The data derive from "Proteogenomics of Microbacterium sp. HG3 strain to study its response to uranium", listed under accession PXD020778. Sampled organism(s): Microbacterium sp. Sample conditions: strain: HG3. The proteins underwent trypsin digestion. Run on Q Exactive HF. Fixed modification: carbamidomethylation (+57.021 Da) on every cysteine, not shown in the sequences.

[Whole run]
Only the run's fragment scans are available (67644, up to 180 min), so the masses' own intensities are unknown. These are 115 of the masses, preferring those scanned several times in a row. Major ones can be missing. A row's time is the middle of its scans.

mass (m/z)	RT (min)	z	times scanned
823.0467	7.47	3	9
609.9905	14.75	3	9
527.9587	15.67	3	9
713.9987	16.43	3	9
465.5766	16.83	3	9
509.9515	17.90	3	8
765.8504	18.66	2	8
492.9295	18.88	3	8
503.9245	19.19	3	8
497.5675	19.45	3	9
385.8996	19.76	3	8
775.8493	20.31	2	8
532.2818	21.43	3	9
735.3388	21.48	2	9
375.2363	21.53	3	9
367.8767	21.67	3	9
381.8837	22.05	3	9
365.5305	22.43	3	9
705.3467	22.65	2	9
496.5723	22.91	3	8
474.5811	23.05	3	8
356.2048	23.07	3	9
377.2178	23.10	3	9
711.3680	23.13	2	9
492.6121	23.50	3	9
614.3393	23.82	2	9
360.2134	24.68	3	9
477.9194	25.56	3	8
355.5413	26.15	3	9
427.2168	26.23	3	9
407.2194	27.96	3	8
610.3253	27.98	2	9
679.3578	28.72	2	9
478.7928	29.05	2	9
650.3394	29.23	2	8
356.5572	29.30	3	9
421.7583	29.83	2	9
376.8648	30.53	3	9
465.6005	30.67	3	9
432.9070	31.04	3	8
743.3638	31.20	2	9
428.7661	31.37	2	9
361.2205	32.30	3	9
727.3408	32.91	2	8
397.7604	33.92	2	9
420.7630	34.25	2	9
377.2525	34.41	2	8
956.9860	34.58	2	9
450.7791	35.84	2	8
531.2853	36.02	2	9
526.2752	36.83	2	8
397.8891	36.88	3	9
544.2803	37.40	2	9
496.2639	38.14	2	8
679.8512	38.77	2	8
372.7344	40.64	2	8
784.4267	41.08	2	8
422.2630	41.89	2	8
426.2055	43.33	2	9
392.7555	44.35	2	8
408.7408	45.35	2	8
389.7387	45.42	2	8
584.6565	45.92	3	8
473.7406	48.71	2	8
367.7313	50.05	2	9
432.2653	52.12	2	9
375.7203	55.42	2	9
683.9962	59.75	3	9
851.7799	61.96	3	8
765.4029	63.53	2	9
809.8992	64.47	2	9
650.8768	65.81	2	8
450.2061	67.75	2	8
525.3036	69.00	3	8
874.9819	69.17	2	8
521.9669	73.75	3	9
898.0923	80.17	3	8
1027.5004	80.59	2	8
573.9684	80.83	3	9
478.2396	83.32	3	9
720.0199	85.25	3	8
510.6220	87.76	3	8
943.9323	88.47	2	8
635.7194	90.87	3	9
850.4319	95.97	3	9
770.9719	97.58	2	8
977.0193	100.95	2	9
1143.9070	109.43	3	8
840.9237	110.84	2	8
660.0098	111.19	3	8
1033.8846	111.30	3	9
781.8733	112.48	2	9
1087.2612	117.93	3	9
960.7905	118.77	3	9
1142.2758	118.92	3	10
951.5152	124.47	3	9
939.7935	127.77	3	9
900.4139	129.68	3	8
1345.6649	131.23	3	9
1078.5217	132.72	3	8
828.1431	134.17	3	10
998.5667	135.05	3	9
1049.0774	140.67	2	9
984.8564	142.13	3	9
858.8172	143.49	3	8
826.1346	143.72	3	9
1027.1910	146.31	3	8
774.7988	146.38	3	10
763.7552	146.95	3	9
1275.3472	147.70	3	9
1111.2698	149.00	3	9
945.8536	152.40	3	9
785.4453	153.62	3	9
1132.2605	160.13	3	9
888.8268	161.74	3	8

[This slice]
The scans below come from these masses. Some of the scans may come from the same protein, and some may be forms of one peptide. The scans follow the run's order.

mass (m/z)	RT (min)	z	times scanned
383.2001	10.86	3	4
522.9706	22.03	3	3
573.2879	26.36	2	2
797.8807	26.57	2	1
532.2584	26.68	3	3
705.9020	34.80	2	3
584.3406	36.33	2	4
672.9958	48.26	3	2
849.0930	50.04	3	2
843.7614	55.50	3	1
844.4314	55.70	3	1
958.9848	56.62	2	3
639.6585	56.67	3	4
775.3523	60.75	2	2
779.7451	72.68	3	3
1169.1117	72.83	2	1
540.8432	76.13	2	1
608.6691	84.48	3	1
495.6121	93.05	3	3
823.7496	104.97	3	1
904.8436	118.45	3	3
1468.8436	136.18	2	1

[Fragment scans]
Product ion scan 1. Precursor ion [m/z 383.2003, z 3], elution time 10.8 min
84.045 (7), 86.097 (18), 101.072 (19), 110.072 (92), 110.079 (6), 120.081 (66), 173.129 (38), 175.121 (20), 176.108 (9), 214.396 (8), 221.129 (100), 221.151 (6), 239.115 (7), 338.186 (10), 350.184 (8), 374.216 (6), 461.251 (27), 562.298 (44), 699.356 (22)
Sequence: TFSIHTSGAAR
Estimated confidence: 99%
Peaks accounted for:
221.129 → a2
110.072 → imm(H)
120.081 → imm(F)
562.298 → y6
461.251 → y5
699.356 → y7
175.121 → y1
86.097 → imm(L/I)
338.186 → int(SIH)
350.184 → y7++
239.115 → int(HT)
374.216 → y4

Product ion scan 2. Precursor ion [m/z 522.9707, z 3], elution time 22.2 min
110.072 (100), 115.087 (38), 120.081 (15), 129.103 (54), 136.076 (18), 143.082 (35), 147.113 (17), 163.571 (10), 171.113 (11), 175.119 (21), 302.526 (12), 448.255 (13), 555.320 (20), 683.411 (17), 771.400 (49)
Sequence: RDKLGLITDGTHIK
Estimated confidence: 90%
Peaks accounted for:
110.072 → imm(H)
129.103 → y1-H2O
771.400 → y7
555.320 → y5
147.113 → y1
683.411 → b6
171.113 → int(LG)

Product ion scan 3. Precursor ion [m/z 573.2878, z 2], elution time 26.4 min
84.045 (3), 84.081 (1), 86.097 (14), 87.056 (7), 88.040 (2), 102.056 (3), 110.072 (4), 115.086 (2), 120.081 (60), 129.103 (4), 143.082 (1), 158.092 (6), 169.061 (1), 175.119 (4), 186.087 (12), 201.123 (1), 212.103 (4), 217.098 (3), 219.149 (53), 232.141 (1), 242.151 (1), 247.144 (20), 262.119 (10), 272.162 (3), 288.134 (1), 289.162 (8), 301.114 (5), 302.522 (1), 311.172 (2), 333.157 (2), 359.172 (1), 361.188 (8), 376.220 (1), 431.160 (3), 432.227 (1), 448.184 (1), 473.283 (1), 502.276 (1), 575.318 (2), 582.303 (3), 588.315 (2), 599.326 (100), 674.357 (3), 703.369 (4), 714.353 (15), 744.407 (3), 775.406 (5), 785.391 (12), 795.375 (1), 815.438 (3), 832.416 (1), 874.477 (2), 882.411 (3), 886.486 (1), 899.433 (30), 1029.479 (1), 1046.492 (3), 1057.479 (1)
Sequence: VFNADPNVGGR
Estimated confidence: 99%
Peaks accounted for:
599.326 → y6
120.081 → imm(F)
219.149 → a2
899.433 → y9
247.144 → b2
714.353 → y7
186.087 → int(NA)
785.391 → y8
262.119 → int(FN)
361.188 → b3
289.162 → y3
87.056 → imm(N)
158.092 → y1-NH3
301.114 → int(NAD)
175.119 → y1
212.103 → int(PN)
882.411 → y9-NH3
582.303 → y6-NH3
88.040 → imm(D)
333.157 → int(FNA)
311.172 → int(PNV)
448.184 → int(FNAD)
432.227 → b4
1029.479 → y10-NH3
502.276 → y5
232.141 → y2
Probable co-eluting peptide: YRPVVEAAEGAAQGTAK (3+), giving y4 376.220, y6 575.318, y8 703.369, b6 744.407, b7 815.438, y9 832.416

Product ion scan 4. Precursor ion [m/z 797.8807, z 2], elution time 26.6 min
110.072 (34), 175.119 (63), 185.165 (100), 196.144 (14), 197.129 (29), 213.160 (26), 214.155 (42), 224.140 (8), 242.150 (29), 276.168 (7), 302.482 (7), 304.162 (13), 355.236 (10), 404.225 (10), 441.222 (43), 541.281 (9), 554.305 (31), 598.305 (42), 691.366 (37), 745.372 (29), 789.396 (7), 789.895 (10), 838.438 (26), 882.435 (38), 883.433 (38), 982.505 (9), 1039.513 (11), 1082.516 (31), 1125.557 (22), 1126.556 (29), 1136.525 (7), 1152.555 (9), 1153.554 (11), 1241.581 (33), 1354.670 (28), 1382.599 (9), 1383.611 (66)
Sequence: LVDDANEFHLHER
Estimated confidence: 99%
Peaks accounted for:
185.165 → a2
175.119 → y1
441.222 → y3
691.366 → y5
110.072 → imm(H)
554.305 → y4
213.160 → b2
838.438 → y6
304.162 → y2
1153.554 → y9 isotope
1152.555 → y9
1382.599 → y11
Probable co-eluting peptide: QLLDSGVHFGHQTR (2+), giving b2 242.150, y2 276.168, b3 355.236, y3 404.225, y4 541.281, y5 598.305, y6 745.372, y7 882.435, y10 1125.557

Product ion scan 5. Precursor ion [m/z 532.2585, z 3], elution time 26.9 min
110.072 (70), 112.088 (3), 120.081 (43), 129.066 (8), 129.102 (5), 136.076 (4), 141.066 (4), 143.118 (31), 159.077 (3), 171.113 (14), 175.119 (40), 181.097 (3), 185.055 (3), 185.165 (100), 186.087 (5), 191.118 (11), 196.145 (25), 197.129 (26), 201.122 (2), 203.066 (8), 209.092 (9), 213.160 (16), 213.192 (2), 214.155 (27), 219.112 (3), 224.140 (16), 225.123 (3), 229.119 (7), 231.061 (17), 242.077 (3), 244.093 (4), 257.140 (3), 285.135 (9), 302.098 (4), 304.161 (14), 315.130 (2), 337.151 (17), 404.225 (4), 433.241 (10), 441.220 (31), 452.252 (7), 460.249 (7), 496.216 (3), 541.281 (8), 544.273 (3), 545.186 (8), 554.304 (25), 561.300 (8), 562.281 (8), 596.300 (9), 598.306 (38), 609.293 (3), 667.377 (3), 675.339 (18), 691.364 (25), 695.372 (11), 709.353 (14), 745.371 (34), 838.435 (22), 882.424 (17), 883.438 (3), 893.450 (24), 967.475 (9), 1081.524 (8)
The same neutral mass as scan 4, at another charge and at about the same time. Shared peaks include scan 4's b2, y1, y2, y3, y4, y5 and y6.
Sequence: LVDDANEFHLHER
Estimated confidence: 99%
Peaks accounted for:
185.165 → a2
110.072 → imm(H)
120.081 → imm(F)
175.119 → y1
441.220 → y3
691.364 → y5
554.304 → y4
838.435 → y6
231.061 → int(DD)
213.160 → b2
304.161 → y2
967.475 → y7
285.135 → int(FH)
203.066 → int(DD-CO)
1081.524 → y8
186.087 → int(AN)
302.098 → int(DDA)
244.093 → int(NE)
257.140 → int(FH-CO)
112.088 → imm(R-NH3)
315.130 → int(ANE)
Probable co-eluting peptide: QLLDSGVHFGHQTR (3+), giving y3 404.225, y4 541.281, y5 598.306, y6 745.371

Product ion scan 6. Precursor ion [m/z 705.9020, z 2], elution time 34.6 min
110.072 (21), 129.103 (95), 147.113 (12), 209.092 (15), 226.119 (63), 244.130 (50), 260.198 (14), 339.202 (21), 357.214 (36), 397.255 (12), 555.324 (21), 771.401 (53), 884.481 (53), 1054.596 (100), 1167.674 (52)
Compared with scan 2, this peptide measures about 156.10 Da lighter. The peaks in common include scan 2's y1, y5 and y7.
Sequence: DKLGLITDGTHIK
Estimated confidence: 99%
Peaks accounted for:
1054.596 → y10
129.103 → y1-H2O
226.119 → b2-H2O
771.401 → y7
884.481 → y8
1167.674 → y11
244.130 → b2
357.214 → b3
555.324 → y5
339.202 → b3-H2O
110.072 → imm(H)
260.198 → y2
147.113 → y1
397.255 → y3

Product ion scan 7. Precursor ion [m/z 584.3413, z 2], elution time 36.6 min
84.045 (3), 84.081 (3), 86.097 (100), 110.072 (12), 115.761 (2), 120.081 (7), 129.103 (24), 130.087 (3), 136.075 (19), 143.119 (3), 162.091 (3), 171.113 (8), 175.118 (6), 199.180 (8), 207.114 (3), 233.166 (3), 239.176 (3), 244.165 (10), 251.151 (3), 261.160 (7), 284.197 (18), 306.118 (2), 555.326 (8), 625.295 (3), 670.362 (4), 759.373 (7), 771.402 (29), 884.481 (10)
Relative to scan 6, the neutral mass is about 243.12 Da lighter. The peaks in common include that scan's y5, y7 and y8.
Sequence: LGLITDGTHIK
Estimated confidence: 99%
Peaks accounted for:
86.097 → imm(L/I)
771.402 → y7
129.103 → y1-H2O
284.197 → b3
110.072 → imm(H)
884.481 → y8
171.113 → b2
555.326 → y5
130.087 → y1-NH3
84.081 → imm(K-NH3)
251.151 → int(HI)
143.119 → a2

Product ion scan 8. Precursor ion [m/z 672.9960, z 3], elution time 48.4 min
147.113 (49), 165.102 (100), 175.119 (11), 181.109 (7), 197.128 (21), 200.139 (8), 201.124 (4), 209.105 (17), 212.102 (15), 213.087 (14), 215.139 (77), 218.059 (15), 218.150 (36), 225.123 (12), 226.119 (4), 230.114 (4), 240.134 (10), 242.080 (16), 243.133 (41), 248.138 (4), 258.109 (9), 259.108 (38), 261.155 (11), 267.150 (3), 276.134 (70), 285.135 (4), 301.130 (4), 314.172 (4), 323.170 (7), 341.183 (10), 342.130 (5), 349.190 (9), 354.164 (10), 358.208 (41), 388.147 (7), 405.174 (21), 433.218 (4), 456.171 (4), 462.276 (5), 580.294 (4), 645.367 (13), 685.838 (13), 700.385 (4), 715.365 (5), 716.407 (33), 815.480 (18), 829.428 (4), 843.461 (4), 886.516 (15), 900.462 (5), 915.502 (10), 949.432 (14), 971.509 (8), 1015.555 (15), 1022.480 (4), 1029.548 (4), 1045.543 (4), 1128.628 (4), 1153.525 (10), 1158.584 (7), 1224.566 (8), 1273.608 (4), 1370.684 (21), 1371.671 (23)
Sequence: FQELEPDENPRAELMAK
Estimated confidence: 99%
Peaks accounted for:
276.134 → b2
147.113 → y1
259.108 → b2-NH3
218.150 → y2
1370.684 → y12
405.174 → b3
685.838 → y12++
915.502 → y8
349.190 → y3
200.139 → y2-H2O
1158.584 → y10
323.170 → y6-NH3++
388.147 → b3-NH3
342.130 → int(EPD)
462.276 → y4
248.138 → a2
1029.548 → y9
456.171 → int(PDEN)
314.172 → int(AEL)
201.124 → y2-NH3
1273.608 → y11

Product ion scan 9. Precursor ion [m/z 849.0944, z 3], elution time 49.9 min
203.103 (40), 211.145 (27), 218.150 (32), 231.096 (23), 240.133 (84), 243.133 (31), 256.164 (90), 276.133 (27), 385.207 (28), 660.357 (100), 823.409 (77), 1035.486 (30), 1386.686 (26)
Sequence: AALEKFQELEPDENPRAELM[Oxidation]AK
Estimated confidence: 60%
Peaks accounted for:
256.164 → b3
218.150 → y2
385.207 → b4
1386.686 → y12

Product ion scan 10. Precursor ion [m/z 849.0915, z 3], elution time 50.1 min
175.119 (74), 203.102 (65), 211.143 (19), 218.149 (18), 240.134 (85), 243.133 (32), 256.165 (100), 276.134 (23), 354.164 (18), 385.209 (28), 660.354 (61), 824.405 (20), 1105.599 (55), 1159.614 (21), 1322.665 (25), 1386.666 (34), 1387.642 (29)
Sequence: AALEKFQELEPDENPRAELM[Oxidation]AK
Estimated confidence: 60%
Peaks accounted for:
256.165 → b3
1386.666 → y12
385.209 → b4
1322.665 → y12-CH4SO
218.149 → y2

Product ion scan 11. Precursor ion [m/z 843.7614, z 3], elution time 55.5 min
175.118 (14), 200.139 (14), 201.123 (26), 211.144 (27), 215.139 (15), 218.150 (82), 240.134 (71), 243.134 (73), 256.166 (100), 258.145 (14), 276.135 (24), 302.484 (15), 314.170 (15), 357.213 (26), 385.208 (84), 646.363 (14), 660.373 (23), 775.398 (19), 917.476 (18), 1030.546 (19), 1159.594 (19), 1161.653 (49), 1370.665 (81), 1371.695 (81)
Against scan 8, this peptide measures about 512.30 Da heavier. Recurring here: that scan's y2 and y12. Shifted by that mass: that scan's b3 to 917.476 (b8 here).
Sequence: AALEKFQELEPDENPRAELMAK
Estimated confidence: 90%
Peaks accounted for:
256.166 → b3
385.208 → b4
218.150 → y2
1371.695 → b12
1370.665 → y12
243.134 → int(LE)
240.134 → int(EK-H2O)
201.123 → y2-NH3
357.213 → a4
276.135 → int(FQ)
660.373 → b6
1159.594 → b10
1030.546 → b9
917.476 → b8
314.170 → int(ALE)
215.139 → int(LE-CO)
258.145 → int(EK)
200.139 → y2-H2O

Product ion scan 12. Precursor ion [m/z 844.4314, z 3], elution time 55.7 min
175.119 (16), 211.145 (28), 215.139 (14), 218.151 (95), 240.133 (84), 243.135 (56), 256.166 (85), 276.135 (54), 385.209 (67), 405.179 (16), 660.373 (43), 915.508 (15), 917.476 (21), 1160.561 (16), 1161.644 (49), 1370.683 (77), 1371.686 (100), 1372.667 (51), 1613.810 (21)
Sequence: AALEKFQELEPDENPRAELMAK selected as M+2
Estimated confidence: 90%
Peaks accounted for:
1371.686 → b12
218.151 → y2
256.166 → b3
1370.683 → y12
385.209 → b4
243.135 → int(LE)
276.135 → int(FQ)
660.373 → b6
917.476 → b8
405.179 → int(FQE)
915.508 → y8
215.139 → int(LE-CO)

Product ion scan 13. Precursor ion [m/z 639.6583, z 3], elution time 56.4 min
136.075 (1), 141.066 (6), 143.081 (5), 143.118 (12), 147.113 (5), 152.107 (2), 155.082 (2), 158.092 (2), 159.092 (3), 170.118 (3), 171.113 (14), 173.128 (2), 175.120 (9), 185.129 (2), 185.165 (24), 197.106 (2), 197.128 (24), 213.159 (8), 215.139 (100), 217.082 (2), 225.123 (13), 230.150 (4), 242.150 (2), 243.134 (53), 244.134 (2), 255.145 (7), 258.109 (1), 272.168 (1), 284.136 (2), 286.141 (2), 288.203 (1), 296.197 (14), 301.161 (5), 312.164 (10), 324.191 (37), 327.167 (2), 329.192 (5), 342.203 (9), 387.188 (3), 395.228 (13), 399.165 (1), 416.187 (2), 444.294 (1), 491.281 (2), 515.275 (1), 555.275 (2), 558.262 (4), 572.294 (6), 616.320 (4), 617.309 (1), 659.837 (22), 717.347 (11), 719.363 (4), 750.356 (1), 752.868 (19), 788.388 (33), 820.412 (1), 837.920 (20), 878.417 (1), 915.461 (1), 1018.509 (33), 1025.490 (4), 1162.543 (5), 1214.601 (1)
Sequence: ELVAADSGRPTTFGWGPR
Estimated confidence: 99%
Peaks accounted for:
215.139 → a2
243.134 → b2
324.191 → b3-H2O
1018.509 → y9
788.388 → y15++
185.165 → int(LV-CO)
659.837 → y12++
837.920 → y16++
752.868 → y14++
171.113 → int(VA)
225.123 → b2-H2O
395.228 → b4-H2O
143.118 → int(VA-CO)
717.347 → y13++
312.164 → y3-NH3
342.203 → b3
175.120 → y1
213.159 → int(LV)
255.145 → y2-NH3
572.294 → y5
301.161 → int(SGR)
329.192 → y3
143.081 → int(AA)
719.363 → y6
616.320 → y11++
159.092 → imm(W)
155.082 → int(GP)
158.092 → y1-NH3
416.187 → int(DSGR)
242.150 → int(VAA)
515.275 → y4
272.168 → y2
820.412 → y7
1214.601 → y11-NH3
258.109 → int(AAD)

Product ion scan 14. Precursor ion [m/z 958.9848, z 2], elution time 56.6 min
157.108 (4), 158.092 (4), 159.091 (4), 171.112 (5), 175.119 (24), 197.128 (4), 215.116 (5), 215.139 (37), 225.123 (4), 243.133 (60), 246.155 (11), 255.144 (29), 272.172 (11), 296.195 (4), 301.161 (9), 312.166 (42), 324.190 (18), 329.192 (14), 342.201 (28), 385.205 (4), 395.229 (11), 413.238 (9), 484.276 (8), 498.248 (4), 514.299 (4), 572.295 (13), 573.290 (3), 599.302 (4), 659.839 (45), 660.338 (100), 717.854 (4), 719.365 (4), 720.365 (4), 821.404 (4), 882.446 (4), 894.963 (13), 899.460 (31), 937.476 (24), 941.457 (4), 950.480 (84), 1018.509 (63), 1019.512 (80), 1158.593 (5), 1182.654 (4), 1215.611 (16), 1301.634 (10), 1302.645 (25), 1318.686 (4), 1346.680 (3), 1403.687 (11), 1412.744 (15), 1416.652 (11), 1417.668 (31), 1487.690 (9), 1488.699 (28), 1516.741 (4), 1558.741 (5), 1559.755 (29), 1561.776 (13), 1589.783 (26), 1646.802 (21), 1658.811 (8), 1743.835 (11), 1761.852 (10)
The same neutral mass as scan 13, in a different charge state and at about the same time. Recurring here: scan 13's b3, y1, y2, y3, y5, y6, y9 and y12++.
Sequence: ELVAADSGRPTTFGWGPR
Estimated confidence: 99%
Peaks accounted for:
950.480 → precursor-NH3++
1019.512 → y9 isotope
1018.509 → y9
243.133 → b2
659.839 → y12++
312.166 → y3-NH3
215.139 → a2
899.460 → b9
255.144 → y2-NH3
342.201 → b3
175.119 → y1
324.190 → b3-H2O
329.192 → y3
572.295 → y5
395.229 → b4-H2O
272.172 → y2
1416.652 → y13-NH3
1301.634 → y12-NH3
413.238 → b4
1487.690 → y14-NH3
301.161 → int(SGR)
484.276 → b5
171.112 → int(VA)
1558.741 → y15-NH3
498.248 → y4-NH3
159.091 → imm(W)
225.123 → b2-H2O
599.302 → b6
882.446 → b9-NH3
157.108 → y1-H2O
719.365 → y6
158.092 → y1-NH3

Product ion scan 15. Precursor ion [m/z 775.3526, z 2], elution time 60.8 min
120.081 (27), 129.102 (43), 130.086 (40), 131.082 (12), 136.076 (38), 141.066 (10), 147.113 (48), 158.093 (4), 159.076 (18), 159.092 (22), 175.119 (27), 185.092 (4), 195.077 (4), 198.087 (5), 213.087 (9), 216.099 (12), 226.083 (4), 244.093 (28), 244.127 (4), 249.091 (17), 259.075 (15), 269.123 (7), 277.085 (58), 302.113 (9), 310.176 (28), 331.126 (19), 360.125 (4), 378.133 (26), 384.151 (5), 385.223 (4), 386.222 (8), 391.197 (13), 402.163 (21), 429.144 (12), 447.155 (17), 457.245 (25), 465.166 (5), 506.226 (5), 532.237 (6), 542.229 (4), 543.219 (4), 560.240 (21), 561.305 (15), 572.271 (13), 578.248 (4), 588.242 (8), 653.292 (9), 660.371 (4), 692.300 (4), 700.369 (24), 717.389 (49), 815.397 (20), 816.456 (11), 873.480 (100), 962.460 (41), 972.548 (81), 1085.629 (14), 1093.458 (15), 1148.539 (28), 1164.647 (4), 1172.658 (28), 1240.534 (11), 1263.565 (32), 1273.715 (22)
Sequence: ASQDWFDKDFYK
Estimated confidence: 99%
Peaks accounted for:
147.113 → y1
129.102 → y1-H2O
962.460 → y7
130.086 → y1-NH3
136.076 → imm(Y)
1263.565 → y9
244.093 → int(QD)
1148.539 → y8
310.176 → y2
120.081 → imm(F)
457.245 → y3
700.369 → y5
159.092 → imm(W)
402.163 → b4
815.397 → y6
331.126 → int(SQD)
159.076 → b2
1093.458 → b9
572.271 → y4
131.082 → a2
216.099 → int(SQ)
1240.534 → b10
141.066 → b2-H2O
302.113 → int(DW)
588.242 → b5
269.123 → b3-H2O
384.151 → b4-H2O
506.226 → int(FDKD)
198.087 → int(SQ-H2O)
244.127 → int(DK)
Probable co-eluting peptide: M[Oxidation]ETSIVGVGVGITDR (2+), giving y1 175.119, b2 277.085, b3 378.133, y3 391.197, b4 465.166, b5 578.248, y6 660.371, y7 717.389, y8 816.456, y9 873.480, y10 972.548, y11 1085.629, y12 1172.658, y13 1273.715

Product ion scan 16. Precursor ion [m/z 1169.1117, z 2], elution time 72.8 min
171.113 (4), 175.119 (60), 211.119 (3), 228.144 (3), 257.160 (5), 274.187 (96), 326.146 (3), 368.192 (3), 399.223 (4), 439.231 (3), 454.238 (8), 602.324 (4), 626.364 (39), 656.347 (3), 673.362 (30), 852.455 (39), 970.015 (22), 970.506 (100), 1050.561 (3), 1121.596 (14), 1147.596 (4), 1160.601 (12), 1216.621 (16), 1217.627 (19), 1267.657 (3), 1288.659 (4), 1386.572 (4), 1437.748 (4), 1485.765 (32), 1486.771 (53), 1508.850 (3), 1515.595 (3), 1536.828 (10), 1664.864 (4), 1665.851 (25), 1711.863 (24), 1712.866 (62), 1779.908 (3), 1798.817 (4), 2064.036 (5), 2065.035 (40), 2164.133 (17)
Sequence: GLLDARPEPTAPAFVENGVEVR
Estimated confidence: 90%
Peaks accounted for:
274.187 → y2
175.119 → y1
1486.771 → y14 isotope
626.364 → b6
852.455 → b8
1485.765 → y14
673.362 → y6
1711.863 → y16
1217.627 → y11 isotope
1216.621 → y11
1121.596 → b11
1160.601 → precursor-NH3++
454.238 → int(ARPE)
257.160 → y2-NH3
2064.036 → b20
1664.864 → b16
171.113 → b2
399.223 → b4
1050.561 → b10
228.144 → int(AR)

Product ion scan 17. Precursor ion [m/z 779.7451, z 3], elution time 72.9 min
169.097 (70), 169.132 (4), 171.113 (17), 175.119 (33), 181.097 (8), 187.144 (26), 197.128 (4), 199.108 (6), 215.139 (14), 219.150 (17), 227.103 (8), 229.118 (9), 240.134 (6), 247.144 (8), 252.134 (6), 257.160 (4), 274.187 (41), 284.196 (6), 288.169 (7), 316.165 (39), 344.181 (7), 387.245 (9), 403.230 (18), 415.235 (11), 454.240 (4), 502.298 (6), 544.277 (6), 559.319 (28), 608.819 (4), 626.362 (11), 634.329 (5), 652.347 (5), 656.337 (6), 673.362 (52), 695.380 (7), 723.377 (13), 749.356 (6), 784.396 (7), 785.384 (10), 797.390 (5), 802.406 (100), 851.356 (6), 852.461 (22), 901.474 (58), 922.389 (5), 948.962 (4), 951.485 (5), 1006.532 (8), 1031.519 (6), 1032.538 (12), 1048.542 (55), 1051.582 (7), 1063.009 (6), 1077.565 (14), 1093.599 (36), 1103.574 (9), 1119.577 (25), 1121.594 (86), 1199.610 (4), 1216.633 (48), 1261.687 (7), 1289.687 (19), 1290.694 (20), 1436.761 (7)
Same neutral mass as scan 16, at another charge and at about the same time. Shared peaks include scan 16's b2, b6, b8, b11, y1, y2, y6 and y11.
Sequence: GLLDARPEPTAPAFVENGVEVR
Estimated confidence: 99%
Peaks accounted for:
802.406 → y7
1121.594 → b11
169.097 → int(AP)
901.474 → y8
1048.542 → y9
673.362 → y6
1216.633 → y11
274.187 → y2
316.165 → int(PAF)
1093.599 → a11
175.119 → y1
559.319 → y5
1119.577 → y10
852.461 → b8
1290.694 → b13 isotope
1289.687 → b13
403.230 → y3
171.113 → b2
219.150 → int(FV-CO)
626.362 → b6
415.235 → int(PAFV)
785.384 → y7-NH3
1103.574 → b11-H2O
229.118 → int(LD)
247.144 → int(FV)
181.097 → int(PT-H2O)
227.103 → int(PE)
784.396 → y7-H2O
1436.761 → b14
1261.687 → a13
1031.519 → y9-NH3
284.196 → b3
199.108 → int(PT)
544.277 → int(PAFVE)
502.298 → y4
656.337 → y6-NH3
240.134 → int(APA)
1199.610 → y11-NH3
608.819 → y11++
257.160 → y2-NH3
454.240 → int(ARPE)

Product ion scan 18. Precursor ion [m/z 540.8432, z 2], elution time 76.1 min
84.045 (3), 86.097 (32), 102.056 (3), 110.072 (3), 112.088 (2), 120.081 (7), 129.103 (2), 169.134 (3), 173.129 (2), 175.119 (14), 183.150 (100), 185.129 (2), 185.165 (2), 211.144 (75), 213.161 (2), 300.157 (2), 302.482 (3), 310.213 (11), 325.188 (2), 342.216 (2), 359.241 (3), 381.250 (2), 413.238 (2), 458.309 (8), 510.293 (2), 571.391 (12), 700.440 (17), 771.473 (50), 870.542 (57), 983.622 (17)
Sequence: PLVAEIVALR
Estimated confidence: 99%
Peaks accounted for:
183.150 → a2
211.144 → b2
870.542 → y8
771.473 → y7
86.097 → imm(L/I)
983.622 → y9
700.440 → y6
175.119 → y1
571.391 → y5
310.213 → b3
458.309 → y4
102.056 → imm(E)
84.045 → imm(E-H2O)
359.241 → y3
413.238 → int(LVAE)
185.129 → int(AL)
185.165 → int(LV-CO)
213.161 → int(LV)
381.250 → b4
112.088 → imm(R-NH3)
510.293 → b5
342.216 → y3-NH3
300.157 → int(VAE)

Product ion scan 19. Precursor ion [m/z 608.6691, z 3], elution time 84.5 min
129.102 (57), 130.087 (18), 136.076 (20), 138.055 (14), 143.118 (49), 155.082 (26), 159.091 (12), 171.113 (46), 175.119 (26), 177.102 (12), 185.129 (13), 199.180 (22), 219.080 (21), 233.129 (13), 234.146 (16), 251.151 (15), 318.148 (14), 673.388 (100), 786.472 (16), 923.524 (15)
Sequence: VAM[Oxidation]LLDELHLPLGTASK
Estimated confidence: 90%
Peaks accounted for:
673.388 → y7
129.102 → y1-H2O
143.118 → a2
171.113 → b2
219.080 → int(AM[Oxidation])
130.087 → y1-NH3
234.146 → y2
786.472 → y8
251.151 → int(LH)
923.524 → y9
318.148 → b3

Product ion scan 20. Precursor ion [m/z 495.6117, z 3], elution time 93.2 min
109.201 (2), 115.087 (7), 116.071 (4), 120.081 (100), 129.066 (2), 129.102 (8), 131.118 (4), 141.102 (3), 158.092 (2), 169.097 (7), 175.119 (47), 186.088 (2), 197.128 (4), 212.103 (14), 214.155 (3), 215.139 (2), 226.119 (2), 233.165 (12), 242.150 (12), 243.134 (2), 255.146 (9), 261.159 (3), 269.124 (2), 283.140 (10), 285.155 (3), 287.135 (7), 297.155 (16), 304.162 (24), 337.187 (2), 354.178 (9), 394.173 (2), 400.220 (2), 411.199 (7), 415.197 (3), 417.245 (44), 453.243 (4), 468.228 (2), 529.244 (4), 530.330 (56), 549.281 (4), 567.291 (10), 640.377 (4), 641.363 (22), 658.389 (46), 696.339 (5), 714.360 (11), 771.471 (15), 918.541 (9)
Sequence: GGPAQGVFLQILER
Estimated confidence: 99%
Peaks accounted for:
120.081 → imm(F)
530.330 → y4
175.119 → y1
658.389 → y5
417.245 → y3
304.162 → y2
641.363 → y5-NH3
297.155 → int(PAQ)
771.471 → y6
212.103 → b3
242.150 → int(LQ)
233.165 → int(FL-CO)
714.360 → b8
283.140 → b4
567.291 → b7
918.541 → y7
255.146 → a4
354.178 → int(GPAQ)
287.135 → y2-NH3
411.199 → b5
169.097 → int(PA)
453.243 → int(PAQGV)
549.281 → b7-H2O
640.377 → y5-H2O
141.102 → int(PA-CO)
285.155 → int(QGV)
214.155 → int(LQ-CO)
261.159 → int(FL)
158.092 → y1-NH3
186.088 → int(QG)
243.134 → int(LE)
226.119 → int(GPA)
215.139 → int(LE-CO)
394.173 → b5-NH3
400.220 → y3-NH3

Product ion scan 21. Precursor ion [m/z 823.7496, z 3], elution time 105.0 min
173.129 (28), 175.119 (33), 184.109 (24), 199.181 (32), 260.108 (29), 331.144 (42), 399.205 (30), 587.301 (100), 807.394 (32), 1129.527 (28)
Sequence: QMAILEVIQNSIANHGYPPSMR
Estimated confidence: 90%
Peaks accounted for:
587.301 → y5
331.144 → b3
175.119 → y1
807.394 → y7
260.108 → b2
1129.527 → y10

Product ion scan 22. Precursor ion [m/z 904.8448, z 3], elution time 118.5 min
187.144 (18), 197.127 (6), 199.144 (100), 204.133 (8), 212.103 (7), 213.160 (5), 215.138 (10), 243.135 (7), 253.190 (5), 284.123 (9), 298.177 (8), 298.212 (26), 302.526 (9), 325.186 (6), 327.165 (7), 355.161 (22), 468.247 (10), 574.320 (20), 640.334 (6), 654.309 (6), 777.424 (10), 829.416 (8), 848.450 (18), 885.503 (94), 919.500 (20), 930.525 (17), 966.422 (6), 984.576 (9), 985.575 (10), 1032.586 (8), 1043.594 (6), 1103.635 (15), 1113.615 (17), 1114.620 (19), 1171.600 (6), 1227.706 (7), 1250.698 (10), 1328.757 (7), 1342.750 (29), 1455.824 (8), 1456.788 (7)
Sequence: VVVPVTFTEATLGATIEVPTLGGDVVK
Estimated confidence: 90%
Peaks accounted for:
199.144 → b2
885.503 → y9
298.212 → b3
574.320 → y6
1114.620 → y11 isotope
187.144 → int(TL-CO)
1113.615 → y11
215.138 → int(TL)
985.575 → y10 isotope
984.576 → y10
298.177 → int(PVT)
1455.824 → y15
243.135 → int(IE)
197.127 → int(VP)

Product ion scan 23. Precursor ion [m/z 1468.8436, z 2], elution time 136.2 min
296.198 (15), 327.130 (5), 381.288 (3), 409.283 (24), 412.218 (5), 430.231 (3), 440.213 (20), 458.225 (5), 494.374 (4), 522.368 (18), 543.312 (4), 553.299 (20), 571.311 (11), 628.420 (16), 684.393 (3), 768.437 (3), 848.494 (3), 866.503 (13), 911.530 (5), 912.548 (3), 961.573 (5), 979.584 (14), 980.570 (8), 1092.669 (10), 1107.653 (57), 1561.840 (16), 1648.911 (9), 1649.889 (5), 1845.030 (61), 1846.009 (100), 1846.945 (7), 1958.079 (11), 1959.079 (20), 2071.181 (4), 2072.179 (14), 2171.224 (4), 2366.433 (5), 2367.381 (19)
Sequence: EGTGILPVVLLPVSPELDPVPADLQIVR
Estimated confidence: 90%
Peaks accounted for:
1845.030 → y17
1107.653 → y10
409.283 → int(LPVV)
553.299 → b6-H2O
1959.079 → y18 isotope
440.213 → b5-H2O
522.368 → int(PVVLL)
628.420 → y5
1561.840 → y14
296.198 → int(PVV)
979.584 → b10
866.503 → b9
1958.079 → y18
571.311 → b6
1092.669 → b11
1648.911 → y15
961.573 → b10-H2O
327.130 → b4-H2O
911.530 → y8
458.225 → b5
2071.181 → y19
543.312 → a6
848.494 → b9-H2O
430.231 → a5

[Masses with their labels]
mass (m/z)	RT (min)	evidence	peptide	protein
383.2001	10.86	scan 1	TFSIHTSGAAR	Glucose-6-phosphate isomerase (A0AAJ5VDY1)
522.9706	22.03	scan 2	RDKLGLITDGTHIK	Glucose-6-phosphate isomerase (A0AAJ5VDY1)
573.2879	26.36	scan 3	VFNADPNVGGR	Glucose-6-phosphate isomerase (A0AAJ5VDY1)
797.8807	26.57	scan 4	LVDDANEFHLHER	Glucose-6-phosphate isomerase (A0AAJ5VDY1)
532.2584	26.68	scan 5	LVDDANEFHLHER	Glucose-6-phosphate isomerase (A0AAJ5VDY1)
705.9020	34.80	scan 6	DKLGLITDGTHIK	Glucose-6-phosphate isomerase (A0AAJ5VDY1)
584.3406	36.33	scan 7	LGLITDGTHIK	Glucose-6-phosphate isomerase (A0AAJ5VDY1)
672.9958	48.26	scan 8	FQELEPDENPRAELMAK	DnaJ domain-containing protein (A0AAD3X2F8)
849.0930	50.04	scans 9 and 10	AALEKFQELEPDENPRAELM[Oxidation]AK (uncertain)	DnaJ domain-containing protein (A0AAD3X2F8), if the peptide is right
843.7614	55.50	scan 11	AALEKFQELEPDENPRAELMAK	DnaJ domain-containing protein (A0AAD3X2F8)
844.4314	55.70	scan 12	AALEKFQELEPDENPRAELMAK selected as M+2	DnaJ domain-containing protein (A0AAD3X2F8)
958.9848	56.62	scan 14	ELVAADSGRPTTFGWGPR	Glucose-6-phosphate isomerase (A0AAJ5VDY1)
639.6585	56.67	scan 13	ELVAADSGRPTTFGWGPR	Glucose-6-phosphate isomerase (A0AAJ5VDY1)
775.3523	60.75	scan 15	ASQDWFDKDFYK	DnaJ domain-containing protein (A0AAD3X2F8)
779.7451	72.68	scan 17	GLLDARPEPTAPAFVENGVEVR	Glucose-6-phosphate isomerase (A0AAJ5VDY1)
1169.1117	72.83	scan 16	GLLDARPEPTAPAFVENGVEVR	Glucose-6-phosphate isomerase (A0AAJ5VDY1)
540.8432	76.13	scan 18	PLVAEIVALR	Glucose-6-phosphate isomerase (A0AAJ5VDY1)
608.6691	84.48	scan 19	VAM[Oxidation]LLDELHLPLGTASK	-
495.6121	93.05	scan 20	GGPAQGVFLQILER	Glucose-6-phosphate isomerase (A0AAJ5VDY1)
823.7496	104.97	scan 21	QMAILEVIQNSIANHGYPPSMR	-
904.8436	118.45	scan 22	VVVPVTFTEATLGATIEVPTLGGDVVK	DnaJ domain-containing protein (A0AAD3X2F8)
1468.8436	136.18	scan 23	EGTGILPVVLLPVSPELDPVPADLQIVR	Glucose-6-phosphate isomerase (A0AAJ5VDY1)

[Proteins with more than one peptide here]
- Scans 1, 2, 3, 4, 5, 6, 7, 13, 14, 16, 17, 18, 20 and 23: 11 peptides of Glucose-6-phosphate isomerase (PWF71_07310, A0AAJ5VDY1, Microbacterium maritypicum). These scans cover residues 2-12, 62-71, 184-194, 250-263, 280-320, 368-389, 437-454 and 465-478 of its 535 residues.
- Scans 8, 11, 12, 15 and 22: 4 peptides of DnaJ domain-containing protein (F6W70_00845, A0AAD3X2F8, Microbacterium maritypicum). These scans cover residues 2-13, 230-256 and 303-324 of its 327 residues. Scans 9 and 10 may belong here too.